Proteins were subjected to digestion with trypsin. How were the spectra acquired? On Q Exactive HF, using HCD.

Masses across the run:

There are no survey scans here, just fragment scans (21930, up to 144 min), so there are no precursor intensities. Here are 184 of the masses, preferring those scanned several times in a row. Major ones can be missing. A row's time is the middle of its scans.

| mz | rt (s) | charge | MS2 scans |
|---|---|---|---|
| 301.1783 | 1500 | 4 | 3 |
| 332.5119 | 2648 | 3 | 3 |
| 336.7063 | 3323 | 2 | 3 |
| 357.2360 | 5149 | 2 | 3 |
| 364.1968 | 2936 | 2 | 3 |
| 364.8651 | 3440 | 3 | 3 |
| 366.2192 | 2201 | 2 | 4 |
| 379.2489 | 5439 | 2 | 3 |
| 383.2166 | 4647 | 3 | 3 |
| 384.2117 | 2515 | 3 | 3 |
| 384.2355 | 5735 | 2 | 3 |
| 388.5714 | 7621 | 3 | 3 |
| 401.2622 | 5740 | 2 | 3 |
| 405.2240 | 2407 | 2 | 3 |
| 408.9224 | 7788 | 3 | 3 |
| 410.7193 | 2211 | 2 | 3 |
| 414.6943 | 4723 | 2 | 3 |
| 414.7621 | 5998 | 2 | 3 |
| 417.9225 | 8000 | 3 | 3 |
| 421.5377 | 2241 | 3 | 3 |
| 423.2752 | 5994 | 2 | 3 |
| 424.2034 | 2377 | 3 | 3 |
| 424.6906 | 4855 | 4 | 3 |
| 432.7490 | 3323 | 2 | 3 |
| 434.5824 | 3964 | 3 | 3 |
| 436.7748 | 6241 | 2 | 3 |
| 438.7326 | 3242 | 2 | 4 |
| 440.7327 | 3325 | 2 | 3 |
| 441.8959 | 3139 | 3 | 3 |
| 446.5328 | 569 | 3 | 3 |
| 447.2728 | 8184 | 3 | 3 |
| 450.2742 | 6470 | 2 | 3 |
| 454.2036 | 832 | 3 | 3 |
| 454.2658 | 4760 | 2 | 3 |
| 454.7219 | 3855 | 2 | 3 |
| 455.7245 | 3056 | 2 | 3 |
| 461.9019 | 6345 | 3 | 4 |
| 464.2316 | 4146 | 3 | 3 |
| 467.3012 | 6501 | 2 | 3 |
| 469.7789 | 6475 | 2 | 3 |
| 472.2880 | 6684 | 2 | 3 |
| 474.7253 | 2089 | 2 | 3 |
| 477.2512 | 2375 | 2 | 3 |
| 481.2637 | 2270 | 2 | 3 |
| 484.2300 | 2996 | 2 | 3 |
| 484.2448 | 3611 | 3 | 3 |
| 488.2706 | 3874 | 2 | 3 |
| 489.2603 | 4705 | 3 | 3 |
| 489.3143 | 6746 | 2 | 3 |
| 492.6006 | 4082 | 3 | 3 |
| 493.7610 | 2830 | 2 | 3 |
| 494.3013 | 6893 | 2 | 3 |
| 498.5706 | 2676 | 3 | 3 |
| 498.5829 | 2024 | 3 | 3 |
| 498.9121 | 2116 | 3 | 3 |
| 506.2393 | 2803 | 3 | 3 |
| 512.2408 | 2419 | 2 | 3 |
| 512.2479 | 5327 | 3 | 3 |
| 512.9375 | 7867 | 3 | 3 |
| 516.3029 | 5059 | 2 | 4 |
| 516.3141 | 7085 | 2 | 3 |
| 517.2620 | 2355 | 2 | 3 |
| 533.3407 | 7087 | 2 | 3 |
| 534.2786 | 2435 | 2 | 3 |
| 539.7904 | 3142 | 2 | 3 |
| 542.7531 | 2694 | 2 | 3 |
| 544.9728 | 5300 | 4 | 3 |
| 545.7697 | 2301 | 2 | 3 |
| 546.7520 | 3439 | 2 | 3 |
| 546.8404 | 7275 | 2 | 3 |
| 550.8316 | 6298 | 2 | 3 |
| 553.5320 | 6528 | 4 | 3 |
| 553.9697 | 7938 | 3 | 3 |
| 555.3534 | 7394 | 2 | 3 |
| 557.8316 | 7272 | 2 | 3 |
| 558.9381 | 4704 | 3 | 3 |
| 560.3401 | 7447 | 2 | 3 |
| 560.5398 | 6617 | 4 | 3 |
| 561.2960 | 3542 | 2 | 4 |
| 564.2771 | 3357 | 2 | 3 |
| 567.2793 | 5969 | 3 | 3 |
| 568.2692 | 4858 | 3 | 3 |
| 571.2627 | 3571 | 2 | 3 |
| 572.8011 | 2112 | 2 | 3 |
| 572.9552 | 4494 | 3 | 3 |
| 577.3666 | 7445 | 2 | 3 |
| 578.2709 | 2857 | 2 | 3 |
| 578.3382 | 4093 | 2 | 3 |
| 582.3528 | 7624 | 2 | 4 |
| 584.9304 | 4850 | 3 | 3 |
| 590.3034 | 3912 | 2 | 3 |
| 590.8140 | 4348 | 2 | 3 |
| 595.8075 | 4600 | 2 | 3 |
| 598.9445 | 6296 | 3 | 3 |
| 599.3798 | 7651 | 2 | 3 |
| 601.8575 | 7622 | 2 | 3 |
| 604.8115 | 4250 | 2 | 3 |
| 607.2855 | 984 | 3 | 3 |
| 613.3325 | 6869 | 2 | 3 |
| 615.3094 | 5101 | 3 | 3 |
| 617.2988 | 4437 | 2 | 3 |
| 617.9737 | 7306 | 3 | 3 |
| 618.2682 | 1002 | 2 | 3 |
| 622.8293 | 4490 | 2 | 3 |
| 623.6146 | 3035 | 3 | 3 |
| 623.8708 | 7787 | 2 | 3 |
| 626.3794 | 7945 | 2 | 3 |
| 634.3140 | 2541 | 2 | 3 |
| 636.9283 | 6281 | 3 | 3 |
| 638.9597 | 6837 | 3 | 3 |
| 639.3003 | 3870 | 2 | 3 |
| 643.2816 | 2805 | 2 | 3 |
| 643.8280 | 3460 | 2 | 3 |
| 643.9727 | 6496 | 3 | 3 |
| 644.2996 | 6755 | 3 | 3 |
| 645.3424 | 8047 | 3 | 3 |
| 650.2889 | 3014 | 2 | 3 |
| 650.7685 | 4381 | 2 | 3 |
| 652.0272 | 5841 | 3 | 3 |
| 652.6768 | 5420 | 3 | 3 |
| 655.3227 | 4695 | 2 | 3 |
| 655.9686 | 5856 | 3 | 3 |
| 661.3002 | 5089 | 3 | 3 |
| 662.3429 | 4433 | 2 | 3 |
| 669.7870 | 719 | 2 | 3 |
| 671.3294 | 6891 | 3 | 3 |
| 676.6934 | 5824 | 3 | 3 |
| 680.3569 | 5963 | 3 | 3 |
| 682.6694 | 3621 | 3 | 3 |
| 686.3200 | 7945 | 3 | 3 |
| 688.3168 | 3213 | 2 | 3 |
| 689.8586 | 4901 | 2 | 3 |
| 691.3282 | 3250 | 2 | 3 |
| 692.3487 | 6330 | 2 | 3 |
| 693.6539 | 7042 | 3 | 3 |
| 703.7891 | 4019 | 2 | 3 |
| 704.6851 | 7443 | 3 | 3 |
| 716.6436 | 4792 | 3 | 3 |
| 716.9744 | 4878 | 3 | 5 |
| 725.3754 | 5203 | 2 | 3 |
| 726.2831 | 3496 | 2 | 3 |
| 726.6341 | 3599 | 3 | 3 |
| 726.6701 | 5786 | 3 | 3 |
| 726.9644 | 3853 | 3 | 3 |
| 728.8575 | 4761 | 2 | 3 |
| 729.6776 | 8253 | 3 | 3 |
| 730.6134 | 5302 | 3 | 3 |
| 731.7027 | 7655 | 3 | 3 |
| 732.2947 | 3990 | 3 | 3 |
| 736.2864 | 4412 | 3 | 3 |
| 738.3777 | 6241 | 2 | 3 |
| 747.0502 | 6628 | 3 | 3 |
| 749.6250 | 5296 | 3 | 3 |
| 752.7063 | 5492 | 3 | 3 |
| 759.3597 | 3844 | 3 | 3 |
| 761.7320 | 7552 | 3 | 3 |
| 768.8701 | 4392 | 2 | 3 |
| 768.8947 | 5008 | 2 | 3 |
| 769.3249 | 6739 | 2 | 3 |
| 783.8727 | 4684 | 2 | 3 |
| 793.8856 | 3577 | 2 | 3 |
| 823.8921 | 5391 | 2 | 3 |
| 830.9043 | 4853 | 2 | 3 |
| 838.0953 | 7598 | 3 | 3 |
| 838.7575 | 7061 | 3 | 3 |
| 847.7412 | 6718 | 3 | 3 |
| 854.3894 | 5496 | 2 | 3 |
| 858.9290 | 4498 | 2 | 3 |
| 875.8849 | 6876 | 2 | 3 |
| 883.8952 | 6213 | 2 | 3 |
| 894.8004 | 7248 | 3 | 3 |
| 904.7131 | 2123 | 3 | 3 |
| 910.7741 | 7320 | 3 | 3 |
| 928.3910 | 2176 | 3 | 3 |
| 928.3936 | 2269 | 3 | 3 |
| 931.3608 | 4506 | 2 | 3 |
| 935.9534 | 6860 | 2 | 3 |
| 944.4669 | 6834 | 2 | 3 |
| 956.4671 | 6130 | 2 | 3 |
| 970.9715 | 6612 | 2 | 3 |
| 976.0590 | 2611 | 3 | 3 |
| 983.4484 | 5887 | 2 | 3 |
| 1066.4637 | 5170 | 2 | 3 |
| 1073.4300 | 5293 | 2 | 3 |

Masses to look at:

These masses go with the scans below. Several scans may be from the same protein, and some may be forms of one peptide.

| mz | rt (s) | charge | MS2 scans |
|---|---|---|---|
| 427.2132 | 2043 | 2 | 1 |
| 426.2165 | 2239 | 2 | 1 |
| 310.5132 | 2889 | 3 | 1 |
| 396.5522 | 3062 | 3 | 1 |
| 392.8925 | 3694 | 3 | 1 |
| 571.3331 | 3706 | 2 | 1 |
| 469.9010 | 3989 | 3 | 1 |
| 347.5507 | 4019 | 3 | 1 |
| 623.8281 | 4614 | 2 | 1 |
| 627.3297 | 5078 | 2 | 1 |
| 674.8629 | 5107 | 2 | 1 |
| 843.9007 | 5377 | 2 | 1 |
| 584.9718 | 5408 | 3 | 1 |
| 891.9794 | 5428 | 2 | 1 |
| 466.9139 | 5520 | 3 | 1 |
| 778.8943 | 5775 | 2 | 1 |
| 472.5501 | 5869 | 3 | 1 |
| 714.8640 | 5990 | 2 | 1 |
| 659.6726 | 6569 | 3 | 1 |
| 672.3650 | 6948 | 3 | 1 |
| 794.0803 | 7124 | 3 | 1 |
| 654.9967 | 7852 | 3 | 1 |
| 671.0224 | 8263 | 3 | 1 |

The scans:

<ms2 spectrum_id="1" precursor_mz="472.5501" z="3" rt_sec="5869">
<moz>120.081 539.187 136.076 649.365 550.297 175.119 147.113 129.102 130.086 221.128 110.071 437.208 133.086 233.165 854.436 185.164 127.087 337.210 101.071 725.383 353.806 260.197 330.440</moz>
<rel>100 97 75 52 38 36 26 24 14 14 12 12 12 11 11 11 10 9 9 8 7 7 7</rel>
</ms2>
Assignment: DHDGNPMVLFDR
Probability: 90%
Peak labels:
y1: 175.119
y3: 437.208
y4: 550.297
y5: 649.365
b5: 539.187
imm(H): 110.071
imm(F): 120.081

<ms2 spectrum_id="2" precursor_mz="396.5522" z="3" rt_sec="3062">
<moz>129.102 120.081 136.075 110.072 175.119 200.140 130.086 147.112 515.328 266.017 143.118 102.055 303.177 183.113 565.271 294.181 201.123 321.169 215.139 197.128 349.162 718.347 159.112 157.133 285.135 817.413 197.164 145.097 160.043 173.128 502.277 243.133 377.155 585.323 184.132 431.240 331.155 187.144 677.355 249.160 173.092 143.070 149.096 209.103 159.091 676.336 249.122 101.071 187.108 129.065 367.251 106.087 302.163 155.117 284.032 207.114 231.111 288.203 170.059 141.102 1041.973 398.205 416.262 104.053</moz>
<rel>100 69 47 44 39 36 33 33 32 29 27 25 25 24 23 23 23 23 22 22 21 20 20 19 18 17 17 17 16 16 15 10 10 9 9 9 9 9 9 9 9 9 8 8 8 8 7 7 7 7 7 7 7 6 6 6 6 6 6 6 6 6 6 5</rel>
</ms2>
Assignment: KIEVDTAHFK
Probability: 99%
Peak labels:
y1: 147.112
y2: 294.181
y3: 431.240
y4: 502.277
y5 2+: 302.163
y6: 718.347
y7: 817.413
b5: 585.323
y1-H2O: 129.102
y1-NH3: 130.086
imm(E): 102.055
imm(H): 110.072
imm(F): 120.081

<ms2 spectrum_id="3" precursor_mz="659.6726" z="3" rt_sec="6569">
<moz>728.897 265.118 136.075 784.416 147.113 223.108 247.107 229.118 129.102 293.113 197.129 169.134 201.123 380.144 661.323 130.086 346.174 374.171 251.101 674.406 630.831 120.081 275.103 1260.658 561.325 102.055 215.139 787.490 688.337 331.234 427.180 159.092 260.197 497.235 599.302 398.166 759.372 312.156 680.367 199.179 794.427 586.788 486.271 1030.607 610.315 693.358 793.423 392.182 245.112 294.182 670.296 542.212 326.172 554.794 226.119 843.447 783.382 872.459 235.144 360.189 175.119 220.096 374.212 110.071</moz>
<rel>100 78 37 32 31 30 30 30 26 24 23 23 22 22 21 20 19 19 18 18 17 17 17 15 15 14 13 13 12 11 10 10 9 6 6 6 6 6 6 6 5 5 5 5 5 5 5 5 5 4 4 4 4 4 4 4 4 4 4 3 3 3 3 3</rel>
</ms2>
Assignment: EYVEPVDDDKLLTEAIK
Probability: 99%
Peak labels:
y1: 147.113
y2: 260.197
y3: 331.234
y5: 561.325
y6: 674.406
y7: 787.490
y9: 1030.607
y11: 1260.658
y11 2+: 630.831
y12 2+: 680.367
y13 2+: 728.897
y14 2+: 793.423
b2: 293.113
b3: 392.182
b13 2+: 759.372
y1-H2O: 129.102
y1-NH3: 130.086
y14-H2O 2+: 784.416
b2-H2O: 275.103
b3-H2O: 374.171
a1: 102.055
a2: 265.118
PV-CO internal: 169.134
PV internal: 197.129
VE-CO internal: 201.123
LT internal: 215.139
VE internal: 229.118
PVD internal: 312.156
VEP internal: 326.172
PVDD internal: 427.180
PVDDD internal: 542.212
imm(Y): 136.075

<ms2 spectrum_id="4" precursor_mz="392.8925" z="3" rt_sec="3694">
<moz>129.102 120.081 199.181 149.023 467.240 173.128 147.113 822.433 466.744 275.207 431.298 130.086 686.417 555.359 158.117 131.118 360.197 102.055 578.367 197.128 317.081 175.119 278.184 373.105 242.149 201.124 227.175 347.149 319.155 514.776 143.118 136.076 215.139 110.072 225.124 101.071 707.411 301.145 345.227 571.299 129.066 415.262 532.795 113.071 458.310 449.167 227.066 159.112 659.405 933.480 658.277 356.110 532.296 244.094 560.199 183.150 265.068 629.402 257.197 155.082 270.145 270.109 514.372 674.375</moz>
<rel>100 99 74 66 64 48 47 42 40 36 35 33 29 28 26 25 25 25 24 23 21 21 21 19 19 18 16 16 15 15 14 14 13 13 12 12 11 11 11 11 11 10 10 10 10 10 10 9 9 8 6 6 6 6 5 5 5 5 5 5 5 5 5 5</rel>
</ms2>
Assignment: ILQDEFGVKK
Probability: 99%
Peak labels:
y1: 147.113
y2: 275.207
y4: 431.298
y5: 578.367
y6: 707.411
y7: 822.433
y9 2+: 532.296
b2: 227.175
y1-H2O: 129.102
y1-NH3: 130.086
y2-H2O: 257.197
y8-H2O 2+: 466.744
y8-NH3 2+: 467.240
a2: 199.181
DEFG internal: 449.167
imm(Q): 101.071
imm(E): 102.055
imm(F): 120.081

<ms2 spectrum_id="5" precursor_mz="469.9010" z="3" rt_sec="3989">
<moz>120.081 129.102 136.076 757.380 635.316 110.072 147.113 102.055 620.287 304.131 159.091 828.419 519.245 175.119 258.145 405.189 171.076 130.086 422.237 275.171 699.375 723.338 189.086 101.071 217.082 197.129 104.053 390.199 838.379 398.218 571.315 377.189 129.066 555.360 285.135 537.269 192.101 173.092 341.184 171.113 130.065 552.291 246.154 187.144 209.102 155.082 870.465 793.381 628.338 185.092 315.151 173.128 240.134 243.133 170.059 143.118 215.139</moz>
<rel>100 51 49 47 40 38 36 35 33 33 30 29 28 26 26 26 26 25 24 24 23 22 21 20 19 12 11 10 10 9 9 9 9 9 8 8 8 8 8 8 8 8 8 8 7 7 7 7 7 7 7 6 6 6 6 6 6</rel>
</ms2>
Assignment: LFHATFATEDQK
Probability: 99%
Peak labels:
y1: 147.113
y2: 275.171
y3: 390.199
y4: 519.245
y5: 620.287
b3: 398.218
y1-H2O: 129.102
y1-NH3: 130.086
y2-NH3: 258.145
b5-H2O: 552.291
imm(Q): 101.071
imm(E): 102.055
imm(H): 110.072
imm(F): 120.081

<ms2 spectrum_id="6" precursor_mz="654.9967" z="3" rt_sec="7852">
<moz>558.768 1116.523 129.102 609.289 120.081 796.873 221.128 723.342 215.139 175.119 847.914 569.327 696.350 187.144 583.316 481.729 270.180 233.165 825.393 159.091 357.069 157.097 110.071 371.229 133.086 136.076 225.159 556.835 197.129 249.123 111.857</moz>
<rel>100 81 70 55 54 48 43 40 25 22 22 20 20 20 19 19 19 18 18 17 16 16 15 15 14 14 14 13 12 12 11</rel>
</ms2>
Assignment: GVITFLDTPGHEAFTAMR
Probability: 99%
Peak labels:
y1: 175.119
y6: 696.350
y7: 825.393
y8 2+: 481.729
y10: 1116.523
y10 2+: 558.768
y11 2+: 609.289
y13 2+: 723.342
y14 2+: 796.873
b2: 157.097
b3: 270.180
b4: 371.229
a2: 129.102
IT-CO internal: 187.144
IT-H2O internal: 197.129
IT internal: 215.139
TF-CO internal: 221.128
TF internal: 249.123
imm(H): 110.071
imm(F): 120.081

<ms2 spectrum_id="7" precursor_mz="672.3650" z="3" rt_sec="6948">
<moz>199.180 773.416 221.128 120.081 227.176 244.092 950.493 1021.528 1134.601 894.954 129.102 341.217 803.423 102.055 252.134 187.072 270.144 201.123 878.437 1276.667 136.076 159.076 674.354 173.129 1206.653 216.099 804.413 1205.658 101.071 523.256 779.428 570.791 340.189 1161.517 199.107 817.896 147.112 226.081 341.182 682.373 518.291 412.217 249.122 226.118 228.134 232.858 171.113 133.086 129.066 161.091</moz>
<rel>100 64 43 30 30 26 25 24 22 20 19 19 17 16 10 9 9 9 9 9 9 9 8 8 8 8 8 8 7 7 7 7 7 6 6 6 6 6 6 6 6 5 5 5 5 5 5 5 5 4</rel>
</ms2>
Assignment: IINEPTAAALAFGLDKNEK
Probability: 99%
Peak labels:
y1: 147.112
y4: 518.291
y7: 803.423
y8: 950.493
y9: 1021.528
y10: 1134.601
y11: 1205.658
y15 2+: 773.416
y17 2+: 894.954
b2: 227.176
b3: 341.217
y1-H2O: 129.102
a2: 199.180
GL internal: 171.113
PT internal: 199.107
NE-CO internal: 216.099
NE-H2O internal: 226.081
IN internal: 228.134
NE internal: 244.092
PTA-H2O internal: 252.134
PTA internal: 270.144
PTAA internal: 341.182
PTAAA internal: 412.217
imm(E): 102.055
imm(F): 120.081
y11 isotope: 1206.653

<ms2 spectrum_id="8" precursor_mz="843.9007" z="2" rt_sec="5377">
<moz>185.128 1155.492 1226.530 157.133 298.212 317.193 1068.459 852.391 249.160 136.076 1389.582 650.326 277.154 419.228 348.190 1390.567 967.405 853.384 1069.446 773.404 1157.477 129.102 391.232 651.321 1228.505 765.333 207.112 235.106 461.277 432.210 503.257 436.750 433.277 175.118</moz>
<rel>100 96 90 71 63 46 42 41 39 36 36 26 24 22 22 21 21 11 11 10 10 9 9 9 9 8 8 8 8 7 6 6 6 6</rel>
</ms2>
Assignment: unknown

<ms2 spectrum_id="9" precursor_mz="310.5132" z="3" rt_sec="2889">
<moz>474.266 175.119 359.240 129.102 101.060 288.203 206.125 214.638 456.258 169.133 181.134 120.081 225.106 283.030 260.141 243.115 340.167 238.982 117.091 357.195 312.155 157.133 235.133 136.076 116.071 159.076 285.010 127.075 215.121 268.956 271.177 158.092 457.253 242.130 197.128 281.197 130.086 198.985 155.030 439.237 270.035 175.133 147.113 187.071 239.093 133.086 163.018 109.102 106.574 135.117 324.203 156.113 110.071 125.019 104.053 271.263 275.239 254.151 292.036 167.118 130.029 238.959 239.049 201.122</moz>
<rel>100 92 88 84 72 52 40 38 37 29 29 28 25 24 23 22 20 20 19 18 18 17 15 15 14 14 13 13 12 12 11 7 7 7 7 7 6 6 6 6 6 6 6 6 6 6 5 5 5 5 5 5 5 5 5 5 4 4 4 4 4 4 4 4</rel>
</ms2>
Assignment: KMPVDAIR
Probability: 99%
Peak labels:
y1: 175.119
y2: 288.203
y3: 359.240
y4: 474.266
b2: 260.141
b3: 357.195
y1-NH3: 158.092
y2-NH3: 271.177
y4-H2O: 456.258
b2-H2O: 242.130
b2-NH3: 243.115
b3-NH3: 340.167
b4-NH3: 439.237
DA-CO internal: 159.076
PV-CO internal: 169.133
DA internal: 187.071
PV internal: 197.128
PVD internal: 312.155
imm(M): 104.053

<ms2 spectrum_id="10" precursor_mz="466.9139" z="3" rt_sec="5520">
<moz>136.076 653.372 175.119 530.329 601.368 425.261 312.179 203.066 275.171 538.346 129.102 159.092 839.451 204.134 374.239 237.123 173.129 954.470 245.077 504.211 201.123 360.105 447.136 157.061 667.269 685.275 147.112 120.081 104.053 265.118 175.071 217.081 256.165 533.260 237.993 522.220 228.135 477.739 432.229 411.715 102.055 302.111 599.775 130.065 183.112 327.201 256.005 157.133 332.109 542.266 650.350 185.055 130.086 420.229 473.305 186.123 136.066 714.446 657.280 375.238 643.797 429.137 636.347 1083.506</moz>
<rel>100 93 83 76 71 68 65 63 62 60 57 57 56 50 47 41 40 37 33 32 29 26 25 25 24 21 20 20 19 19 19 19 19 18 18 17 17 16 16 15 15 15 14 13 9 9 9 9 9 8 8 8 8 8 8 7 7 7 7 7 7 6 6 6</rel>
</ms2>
Assignment: TYEGAYLAGVVAGK
Probability: 99%
Peak labels:
y1: 147.112
y2: 204.134
y3: 275.171
y4: 374.239
y5: 473.305
y6: 530.329
y7: 601.368
y8: 714.446
b2: 265.118
b5: 522.220
b6: 685.275
y1-H2O: 129.102
y1-NH3: 130.086
y2-H2O: 186.123
b5-H2O: 504.211
b6-H2O: 667.269
a2: 237.123
AGV internal: 228.135
GVV internal: 256.165
AGVV internal: 327.201
imm(E): 102.055
imm(Y): 136.076
Apparently also in the isolation window: ISDEDWDIIHR/3 at m/z 466.89, with y1 175.119, b2 201.123, y2 312.179, y3 425.261, y4 538.346, y5 653.372, y6 839.451

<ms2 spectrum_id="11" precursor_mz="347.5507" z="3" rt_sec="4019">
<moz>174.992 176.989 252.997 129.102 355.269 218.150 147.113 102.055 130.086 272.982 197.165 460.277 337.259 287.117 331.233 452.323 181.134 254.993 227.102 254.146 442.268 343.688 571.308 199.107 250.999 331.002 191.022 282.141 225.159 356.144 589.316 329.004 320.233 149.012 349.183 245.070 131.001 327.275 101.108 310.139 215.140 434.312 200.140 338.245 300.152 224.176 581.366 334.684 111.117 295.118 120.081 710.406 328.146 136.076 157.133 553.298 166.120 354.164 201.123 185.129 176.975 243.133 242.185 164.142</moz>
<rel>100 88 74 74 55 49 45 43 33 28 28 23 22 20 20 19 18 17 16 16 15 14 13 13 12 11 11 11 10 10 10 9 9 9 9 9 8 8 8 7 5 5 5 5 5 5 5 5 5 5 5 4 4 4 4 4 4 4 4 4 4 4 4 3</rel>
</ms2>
Assignment: KLIPEELAK
Probability: 99%
Peak labels:
y1: 147.113
y2: 218.150
y3: 331.233
y3 2+: 166.120
y4: 460.277
y5: 589.316
y6 2+: 343.688
b2: 242.185
b3: 355.269
b4: 452.323
b5: 581.366
b6: 710.406
y1-H2O: 129.102
y1-NH3: 130.086
y2-H2O: 200.140
y2-NH3: 201.123
y4-H2O: 442.268
y5-H2O: 571.308
y6-H2O 2+: 334.684
b2-H2O: 224.176
b2-NH3: 225.159
b3-H2O: 337.259
b3-NH3: 338.245
b4-H2O: 434.312
a1: 101.108
a3: 327.275
PEE internal: 356.144
imm(E): 102.055

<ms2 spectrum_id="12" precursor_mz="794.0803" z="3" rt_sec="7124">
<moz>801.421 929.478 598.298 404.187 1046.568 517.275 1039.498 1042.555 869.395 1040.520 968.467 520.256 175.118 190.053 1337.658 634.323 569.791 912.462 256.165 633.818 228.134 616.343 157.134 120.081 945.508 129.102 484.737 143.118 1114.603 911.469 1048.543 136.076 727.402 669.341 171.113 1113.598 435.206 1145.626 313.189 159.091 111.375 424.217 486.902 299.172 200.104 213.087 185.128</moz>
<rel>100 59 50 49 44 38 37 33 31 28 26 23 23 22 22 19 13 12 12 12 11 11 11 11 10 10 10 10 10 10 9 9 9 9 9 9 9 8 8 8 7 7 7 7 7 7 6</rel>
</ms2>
Assignment: KDVNPDEAVAVGAAIQGQVLGGDR as its M+1 isotope
Probability: 99%
Peak labels:
y1: 175.118
y4: 404.187
y5: 517.275
y6: 616.343
y8: 801.421
y9: 929.478
y10: 1042.555
y11: 1113.598
b8: 869.395
b8 2+: 435.206
b9: 968.467
b9 2+: 484.737
b10: 1039.498
b10 2+: 520.256
b11 2+: 569.791
b12 2+: 598.298
b13 2+: 633.818
b14: 1337.658
b14 2+: 669.341
y9-H2O: 911.469
y9-NH3: 912.462
AV-CO internal: 143.118
AI-CO internal: 157.134
AV internal: 171.113
AI internal: 185.128
GAA internal: 200.104
PD internal: 213.087
QV internal: 228.134
AAI internal: 256.165
IQG internal: 299.172
AIQ internal: 313.189
b13 2+ isotope: 634.323
y11 isotope: 1114.603

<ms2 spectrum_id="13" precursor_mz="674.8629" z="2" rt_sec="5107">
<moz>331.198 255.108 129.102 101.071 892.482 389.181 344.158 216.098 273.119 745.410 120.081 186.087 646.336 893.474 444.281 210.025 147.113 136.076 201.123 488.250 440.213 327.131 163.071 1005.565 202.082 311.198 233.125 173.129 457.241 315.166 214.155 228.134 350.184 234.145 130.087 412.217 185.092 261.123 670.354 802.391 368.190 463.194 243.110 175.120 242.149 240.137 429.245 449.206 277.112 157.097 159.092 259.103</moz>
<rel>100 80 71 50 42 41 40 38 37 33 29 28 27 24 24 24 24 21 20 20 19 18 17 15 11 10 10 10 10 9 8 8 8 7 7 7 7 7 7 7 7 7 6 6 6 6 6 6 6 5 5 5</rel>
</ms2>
Assignment: TNQLFVSDIPSK
Probability: 90%
Peak labels:
y1: 147.113
y2: 234.145
y3: 331.198
y4: 444.281
y6: 646.336
y7: 745.410
y8: 892.482
y9: 1005.565
b2: 216.098
b3: 344.158
b4: 457.241
y1-H2O: 129.102
y1-NH3: 130.087
b3-NH3: 327.131
b4-NH3: 440.213
a4: 429.245
PS-CO internal: 157.097
PS internal: 185.092
QL-CO internal: 214.155
QL internal: 242.149
NQ internal: 243.110
FVSD internal: 449.206
imm(Q): 101.071
imm(F): 120.081

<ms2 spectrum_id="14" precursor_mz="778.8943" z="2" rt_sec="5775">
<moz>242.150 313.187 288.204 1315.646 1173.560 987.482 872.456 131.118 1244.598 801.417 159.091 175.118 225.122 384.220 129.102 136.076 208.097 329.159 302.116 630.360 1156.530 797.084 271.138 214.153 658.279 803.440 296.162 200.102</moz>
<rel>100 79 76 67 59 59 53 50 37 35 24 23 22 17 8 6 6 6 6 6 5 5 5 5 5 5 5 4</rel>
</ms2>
Assignment: LQAAWDAGNLNDIR
Probability: 99%
Peak labels:
y1: 175.118
y2: 288.204
y5: 630.360
y7: 801.417
y8: 872.456
y9: 987.482
y10: 1173.560
y11: 1244.598
y12: 1315.646
b2: 242.150
b3: 313.187
b4: 384.220
y10-NH3: 1156.530
b2-NH3: 225.122
b3-NH3: 296.162
a2: 214.153
QA internal: 200.102
QAA internal: 271.138
AAW internal: 329.159
imm(W): 159.091

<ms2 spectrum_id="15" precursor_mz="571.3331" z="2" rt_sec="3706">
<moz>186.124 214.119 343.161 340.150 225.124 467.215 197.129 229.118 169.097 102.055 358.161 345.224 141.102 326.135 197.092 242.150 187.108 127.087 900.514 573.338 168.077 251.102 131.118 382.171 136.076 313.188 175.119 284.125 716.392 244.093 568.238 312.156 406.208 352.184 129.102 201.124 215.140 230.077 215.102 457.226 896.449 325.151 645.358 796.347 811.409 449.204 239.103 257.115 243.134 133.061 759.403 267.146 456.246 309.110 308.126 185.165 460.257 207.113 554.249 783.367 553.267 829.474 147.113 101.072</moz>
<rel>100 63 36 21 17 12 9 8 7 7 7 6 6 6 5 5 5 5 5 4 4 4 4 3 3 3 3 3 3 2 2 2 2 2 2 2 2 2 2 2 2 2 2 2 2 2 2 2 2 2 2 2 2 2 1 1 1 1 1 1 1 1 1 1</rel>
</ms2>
Assignment: LQAIAGQLAEK
Probability: 90%
Peak labels:
y1: 147.113
y6: 645.358
y7: 716.392
y8: 829.474
y9: 900.514
b2: 242.150
b3: 313.188
y1-H2O: 129.102
b2-NH3: 225.124
imm(Q): 101.072
imm(E): 102.055

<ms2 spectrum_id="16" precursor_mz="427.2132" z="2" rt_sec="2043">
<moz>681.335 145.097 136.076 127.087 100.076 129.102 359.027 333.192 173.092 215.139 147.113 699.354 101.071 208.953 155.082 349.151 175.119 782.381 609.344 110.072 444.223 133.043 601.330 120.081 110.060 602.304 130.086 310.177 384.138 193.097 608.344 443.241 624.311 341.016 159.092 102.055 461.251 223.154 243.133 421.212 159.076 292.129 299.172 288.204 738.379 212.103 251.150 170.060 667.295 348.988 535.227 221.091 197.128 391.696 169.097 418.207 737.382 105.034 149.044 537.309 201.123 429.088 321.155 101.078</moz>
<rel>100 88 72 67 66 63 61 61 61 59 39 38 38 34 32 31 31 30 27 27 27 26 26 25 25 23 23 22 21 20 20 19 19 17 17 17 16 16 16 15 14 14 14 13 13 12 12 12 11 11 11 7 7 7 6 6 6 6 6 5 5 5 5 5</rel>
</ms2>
Assignment: ATGYQWK
Probability: 99%
Peak labels:
y1: 147.113
y2: 333.192
y3: 461.251
y4: 624.311
y5: 681.335
y6: 782.381
y6 2+: 391.696
b2: 173.092
y1-H2O: 129.102
y1-NH3: 130.086
y3-H2O: 443.241
y3-NH3: 444.223
b2-H2O: 155.082
b3-H2O: 212.103
a2: 145.097
precursor-H2O 2+: 418.207
GYQ internal: 349.151
GYQW internal: 535.227
imm(Q): 101.071
imm(Y): 136.076
imm(W): 159.092

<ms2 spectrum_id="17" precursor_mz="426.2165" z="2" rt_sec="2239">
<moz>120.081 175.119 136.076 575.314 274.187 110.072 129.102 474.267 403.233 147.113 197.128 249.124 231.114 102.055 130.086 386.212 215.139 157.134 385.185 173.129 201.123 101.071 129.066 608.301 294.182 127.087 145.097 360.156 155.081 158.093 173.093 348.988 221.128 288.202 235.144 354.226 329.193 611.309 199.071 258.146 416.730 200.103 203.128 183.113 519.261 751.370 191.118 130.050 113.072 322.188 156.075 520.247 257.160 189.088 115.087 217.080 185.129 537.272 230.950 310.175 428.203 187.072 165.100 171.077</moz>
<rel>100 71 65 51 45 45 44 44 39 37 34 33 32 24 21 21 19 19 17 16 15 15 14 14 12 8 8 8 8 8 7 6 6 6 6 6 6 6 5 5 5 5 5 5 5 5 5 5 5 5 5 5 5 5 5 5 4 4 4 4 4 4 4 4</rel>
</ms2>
Assignment: EFTAEVR
Probability: 95%
Peak labels:
y1: 175.119
y2: 274.187
y3: 403.233
y4: 474.267
y5: 575.314
y1-NH3: 158.093
y2-NH3: 257.160
b3-H2O: 360.156
a1: 102.055
a2: 249.124
TA-CO internal: 145.097
TA-H2O internal: 155.081
TA internal: 173.093
imm(F): 120.081

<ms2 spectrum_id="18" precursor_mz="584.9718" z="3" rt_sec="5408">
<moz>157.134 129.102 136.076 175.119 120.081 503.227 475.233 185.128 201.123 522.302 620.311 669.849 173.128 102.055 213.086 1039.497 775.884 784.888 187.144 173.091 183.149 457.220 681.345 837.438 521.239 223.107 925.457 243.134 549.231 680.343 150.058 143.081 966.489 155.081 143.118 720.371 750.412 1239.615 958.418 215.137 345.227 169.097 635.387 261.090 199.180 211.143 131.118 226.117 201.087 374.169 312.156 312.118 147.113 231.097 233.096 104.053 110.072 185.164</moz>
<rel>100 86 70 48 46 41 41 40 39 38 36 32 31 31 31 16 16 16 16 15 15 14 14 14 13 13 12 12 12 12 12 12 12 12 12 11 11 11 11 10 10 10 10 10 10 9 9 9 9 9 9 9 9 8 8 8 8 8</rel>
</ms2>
Assignment: ALETVSLDDKYTLER
Probability: 99%
Peak labels:
y1: 175.119
y5: 681.345
y8: 1039.497
y10: 1239.615
y10 2+: 620.311
y11 2+: 669.849
y12 2+: 720.371
y13 2+: 784.888
b2: 185.128
y13-H2O 2+: 775.884
a2: 157.134
imm(E): 102.055
imm(Y): 136.076

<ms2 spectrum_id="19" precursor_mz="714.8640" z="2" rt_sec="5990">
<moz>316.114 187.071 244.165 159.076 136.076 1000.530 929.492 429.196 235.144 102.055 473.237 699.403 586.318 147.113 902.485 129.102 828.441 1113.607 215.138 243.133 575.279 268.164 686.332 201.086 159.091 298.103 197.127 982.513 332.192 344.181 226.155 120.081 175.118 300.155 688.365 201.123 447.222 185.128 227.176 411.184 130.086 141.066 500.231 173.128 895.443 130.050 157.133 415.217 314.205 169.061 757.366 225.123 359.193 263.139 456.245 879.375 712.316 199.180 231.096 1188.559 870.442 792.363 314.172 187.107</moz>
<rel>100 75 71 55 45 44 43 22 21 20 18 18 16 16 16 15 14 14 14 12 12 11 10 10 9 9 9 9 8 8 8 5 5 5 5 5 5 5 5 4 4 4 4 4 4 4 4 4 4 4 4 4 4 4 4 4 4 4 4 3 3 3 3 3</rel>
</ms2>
Assignment: DAELATELLNDPK
Probability: 99%
Peak labels:
y1: 147.113
y2: 244.165
y3: 359.193
y4: 473.237
y5: 586.318
y6: 699.403
y7: 828.441
y8: 929.492
y9: 1000.530
y10: 1113.607
b2: 187.071
b3: 316.114
b4: 429.196
b5: 500.231
y1-H2O: 129.102
y1-NH3: 130.086
y2-H2O: 226.155
y8-H2O 2+: 456.245
y9-H2O: 982.513
b2-H2O: 169.061
b3-H2O: 298.103
b4-H2O: 411.184
b7-H2O: 712.316
a2: 159.076
LA-CO internal: 157.133
LA internal: 185.128
LL-CO internal: 199.180
AE internal: 201.086
EL-CO internal: 215.138
EL-H2O internal: 225.123
LL internal: 227.176
TE internal: 231.096
EL internal: 243.133
AEL internal: 314.172
TEL internal: 344.181
ELAT internal: 415.217
imm(E): 102.055

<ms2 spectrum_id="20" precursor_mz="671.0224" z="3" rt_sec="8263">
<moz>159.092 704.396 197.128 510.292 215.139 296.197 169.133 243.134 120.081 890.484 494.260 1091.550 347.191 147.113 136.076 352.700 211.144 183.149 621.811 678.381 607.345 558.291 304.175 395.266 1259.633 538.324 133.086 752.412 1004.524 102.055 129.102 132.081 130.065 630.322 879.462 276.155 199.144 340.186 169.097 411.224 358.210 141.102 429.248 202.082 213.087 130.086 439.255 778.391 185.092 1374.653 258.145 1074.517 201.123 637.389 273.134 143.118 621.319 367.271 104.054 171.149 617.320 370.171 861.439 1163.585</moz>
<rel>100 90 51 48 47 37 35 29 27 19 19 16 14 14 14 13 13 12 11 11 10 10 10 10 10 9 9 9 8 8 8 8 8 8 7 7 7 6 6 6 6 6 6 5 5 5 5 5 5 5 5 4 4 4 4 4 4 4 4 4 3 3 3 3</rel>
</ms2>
Assignment: LEPVVVDPASNWPLFAEK
Probability: 99%
Peak labels:
y1: 147.113
y2: 276.155
y3: 347.191
y4: 494.260
y5: 607.345
y5 2+: 304.175
y6: 704.396
y6 2+: 352.700
y7: 890.484
y8: 1004.524
y9: 1091.550
y11: 1259.633
y11 2+: 630.322
y12: 1374.653
b2: 243.134
b3: 340.186
b4: 439.255
b5: 538.324
b6: 637.389
b7: 752.412
y1-H2O: 129.102
y1-NH3: 130.086
y2-H2O: 258.145
y9-NH3: 1074.517
y11-H2O 2+: 621.319
y11-NH3 2+: 621.811
y14-NH3 2+: 778.391
a2: 215.139
PA-CO internal: 141.102
PA internal: 169.097
PV-CO internal: 169.133
VV-CO internal: 171.149
PL-CO internal: 183.149
DP-CO internal: 185.092
PV internal: 197.128
VV internal: 199.144
SN internal: 202.082
PL internal: 211.144
DP internal: 213.087
PVV internal: 296.197
PLF internal: 358.210
PASN internal: 370.171
PVVV internal: 395.266
VVDP internal: 411.224
PLFA internal: 429.248
PVVVD internal: 510.292
PLFAE internal: 558.291
imm(E): 102.055
imm(F): 120.081
imm(W): 159.092

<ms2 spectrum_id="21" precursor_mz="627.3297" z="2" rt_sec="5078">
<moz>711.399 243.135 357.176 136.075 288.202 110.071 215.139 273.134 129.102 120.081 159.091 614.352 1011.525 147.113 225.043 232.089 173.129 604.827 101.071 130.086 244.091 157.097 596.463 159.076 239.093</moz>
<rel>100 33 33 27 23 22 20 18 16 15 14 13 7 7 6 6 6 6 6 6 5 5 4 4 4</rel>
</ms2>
Assignment: LENWPPAGLEK
Probability: 99%
Peak labels:
y1: 147.113
y6: 614.352
y7: 711.399
y9: 1011.525
b2: 243.135
b3: 357.176
y1-H2O: 129.102
y1-NH3: 130.086
a2: 215.139
EN internal: 244.091
imm(W): 159.091

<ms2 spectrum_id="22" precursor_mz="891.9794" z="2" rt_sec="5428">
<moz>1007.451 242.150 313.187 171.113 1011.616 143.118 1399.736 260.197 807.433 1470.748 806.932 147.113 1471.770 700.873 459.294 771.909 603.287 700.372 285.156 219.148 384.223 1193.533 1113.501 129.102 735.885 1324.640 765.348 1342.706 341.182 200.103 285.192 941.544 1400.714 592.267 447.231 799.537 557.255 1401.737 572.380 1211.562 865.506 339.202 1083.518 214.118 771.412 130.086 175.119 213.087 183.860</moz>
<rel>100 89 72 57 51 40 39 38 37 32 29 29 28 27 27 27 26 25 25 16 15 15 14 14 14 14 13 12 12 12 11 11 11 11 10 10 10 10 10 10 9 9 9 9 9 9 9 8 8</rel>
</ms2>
Assignment: AVAAAGTDDPDKVIAQLK
Probability: 99%
Peak labels:
y1: 147.113
y2: 260.197
y4: 459.294
y5: 572.380
y7: 799.537
y9: 1011.616
y12: 1342.706
y13: 1399.736
y13 2+: 700.372
y14 2+: 735.885
y15 2+: 771.412
y16 2+: 806.932
b2: 171.113
b3: 242.150
b4: 313.187
b5: 384.223
y1-H2O: 129.102
y1-NH3: 130.086
a2: 143.118
a4: 285.192
AQ internal: 200.103
DP internal: 213.087
AAA internal: 214.118
PDK internal: 341.182
y13 2+ isotope: 700.873
y16 2+ isotope: 807.433

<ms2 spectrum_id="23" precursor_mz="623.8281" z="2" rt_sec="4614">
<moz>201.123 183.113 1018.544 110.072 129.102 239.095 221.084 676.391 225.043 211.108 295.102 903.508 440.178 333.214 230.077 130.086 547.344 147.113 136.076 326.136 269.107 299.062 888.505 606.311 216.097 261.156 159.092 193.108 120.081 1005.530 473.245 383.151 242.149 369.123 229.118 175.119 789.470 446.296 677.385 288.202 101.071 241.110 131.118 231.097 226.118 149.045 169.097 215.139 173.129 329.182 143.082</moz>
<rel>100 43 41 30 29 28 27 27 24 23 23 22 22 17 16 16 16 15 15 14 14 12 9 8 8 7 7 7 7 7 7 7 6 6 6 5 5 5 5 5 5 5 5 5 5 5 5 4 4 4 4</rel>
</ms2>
Assignment: EVDGGLETLSVK
Probability: 99%
Peak labels:
y1: 147.113
y3: 333.214
y4: 446.296
y5: 547.344
y6: 676.391
y7: 789.470
y9: 903.508
y10: 1018.544
b2: 229.118
y1-H2O: 129.102
y1-NH3: 130.086
b2-H2O: 211.108
b3-H2O: 326.136
b4-H2O: 383.151
b5-H2O: 440.178
a2: 201.123
TL internal: 215.139
DGG internal: 230.077
ET internal: 231.097

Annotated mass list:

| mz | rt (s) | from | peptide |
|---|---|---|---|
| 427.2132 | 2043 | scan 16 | ATGYQWK |
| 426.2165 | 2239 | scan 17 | EFTAEVR |
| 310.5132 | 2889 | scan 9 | KMPVDAIR |
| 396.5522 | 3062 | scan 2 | KIEVDTAHFK |
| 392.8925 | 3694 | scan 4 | ILQDEFGVKK |
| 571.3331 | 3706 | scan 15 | LQAIAGQLAEK |
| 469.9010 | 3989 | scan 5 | LFHATFATEDQK |
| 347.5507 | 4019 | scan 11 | KLIPEELAK |
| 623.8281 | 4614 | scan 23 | EVDGGLETLSVK |
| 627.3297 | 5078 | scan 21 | LENWPPAGLEK |
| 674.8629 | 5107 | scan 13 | TNQLFVSDIPSK |
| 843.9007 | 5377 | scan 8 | unknown |
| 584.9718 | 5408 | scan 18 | ALETVSLDDKYTLER |
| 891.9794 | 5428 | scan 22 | AVAAAGTDDPDKVIAQLK |
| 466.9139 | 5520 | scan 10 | TYEGAYLAGVVAGK |
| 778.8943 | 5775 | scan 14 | LQAAWDAGNLNDIR |
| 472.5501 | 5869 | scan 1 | DHDGNPMVLFDR |
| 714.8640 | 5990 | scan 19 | DAELATELLNDPK |
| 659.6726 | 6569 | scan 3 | EYVEPVDDDKLLTEAIK |
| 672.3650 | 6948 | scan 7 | IINEPTAAALAFGLDKNEK |
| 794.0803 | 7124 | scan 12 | KDVNPDEAVAVGAAIQGQVLGGDR as its M+1 isotope |
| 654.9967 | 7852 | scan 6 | GVITFLDTPGHEAFTAMR |
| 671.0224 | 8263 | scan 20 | LEPVVVDPASNWPLFAEK |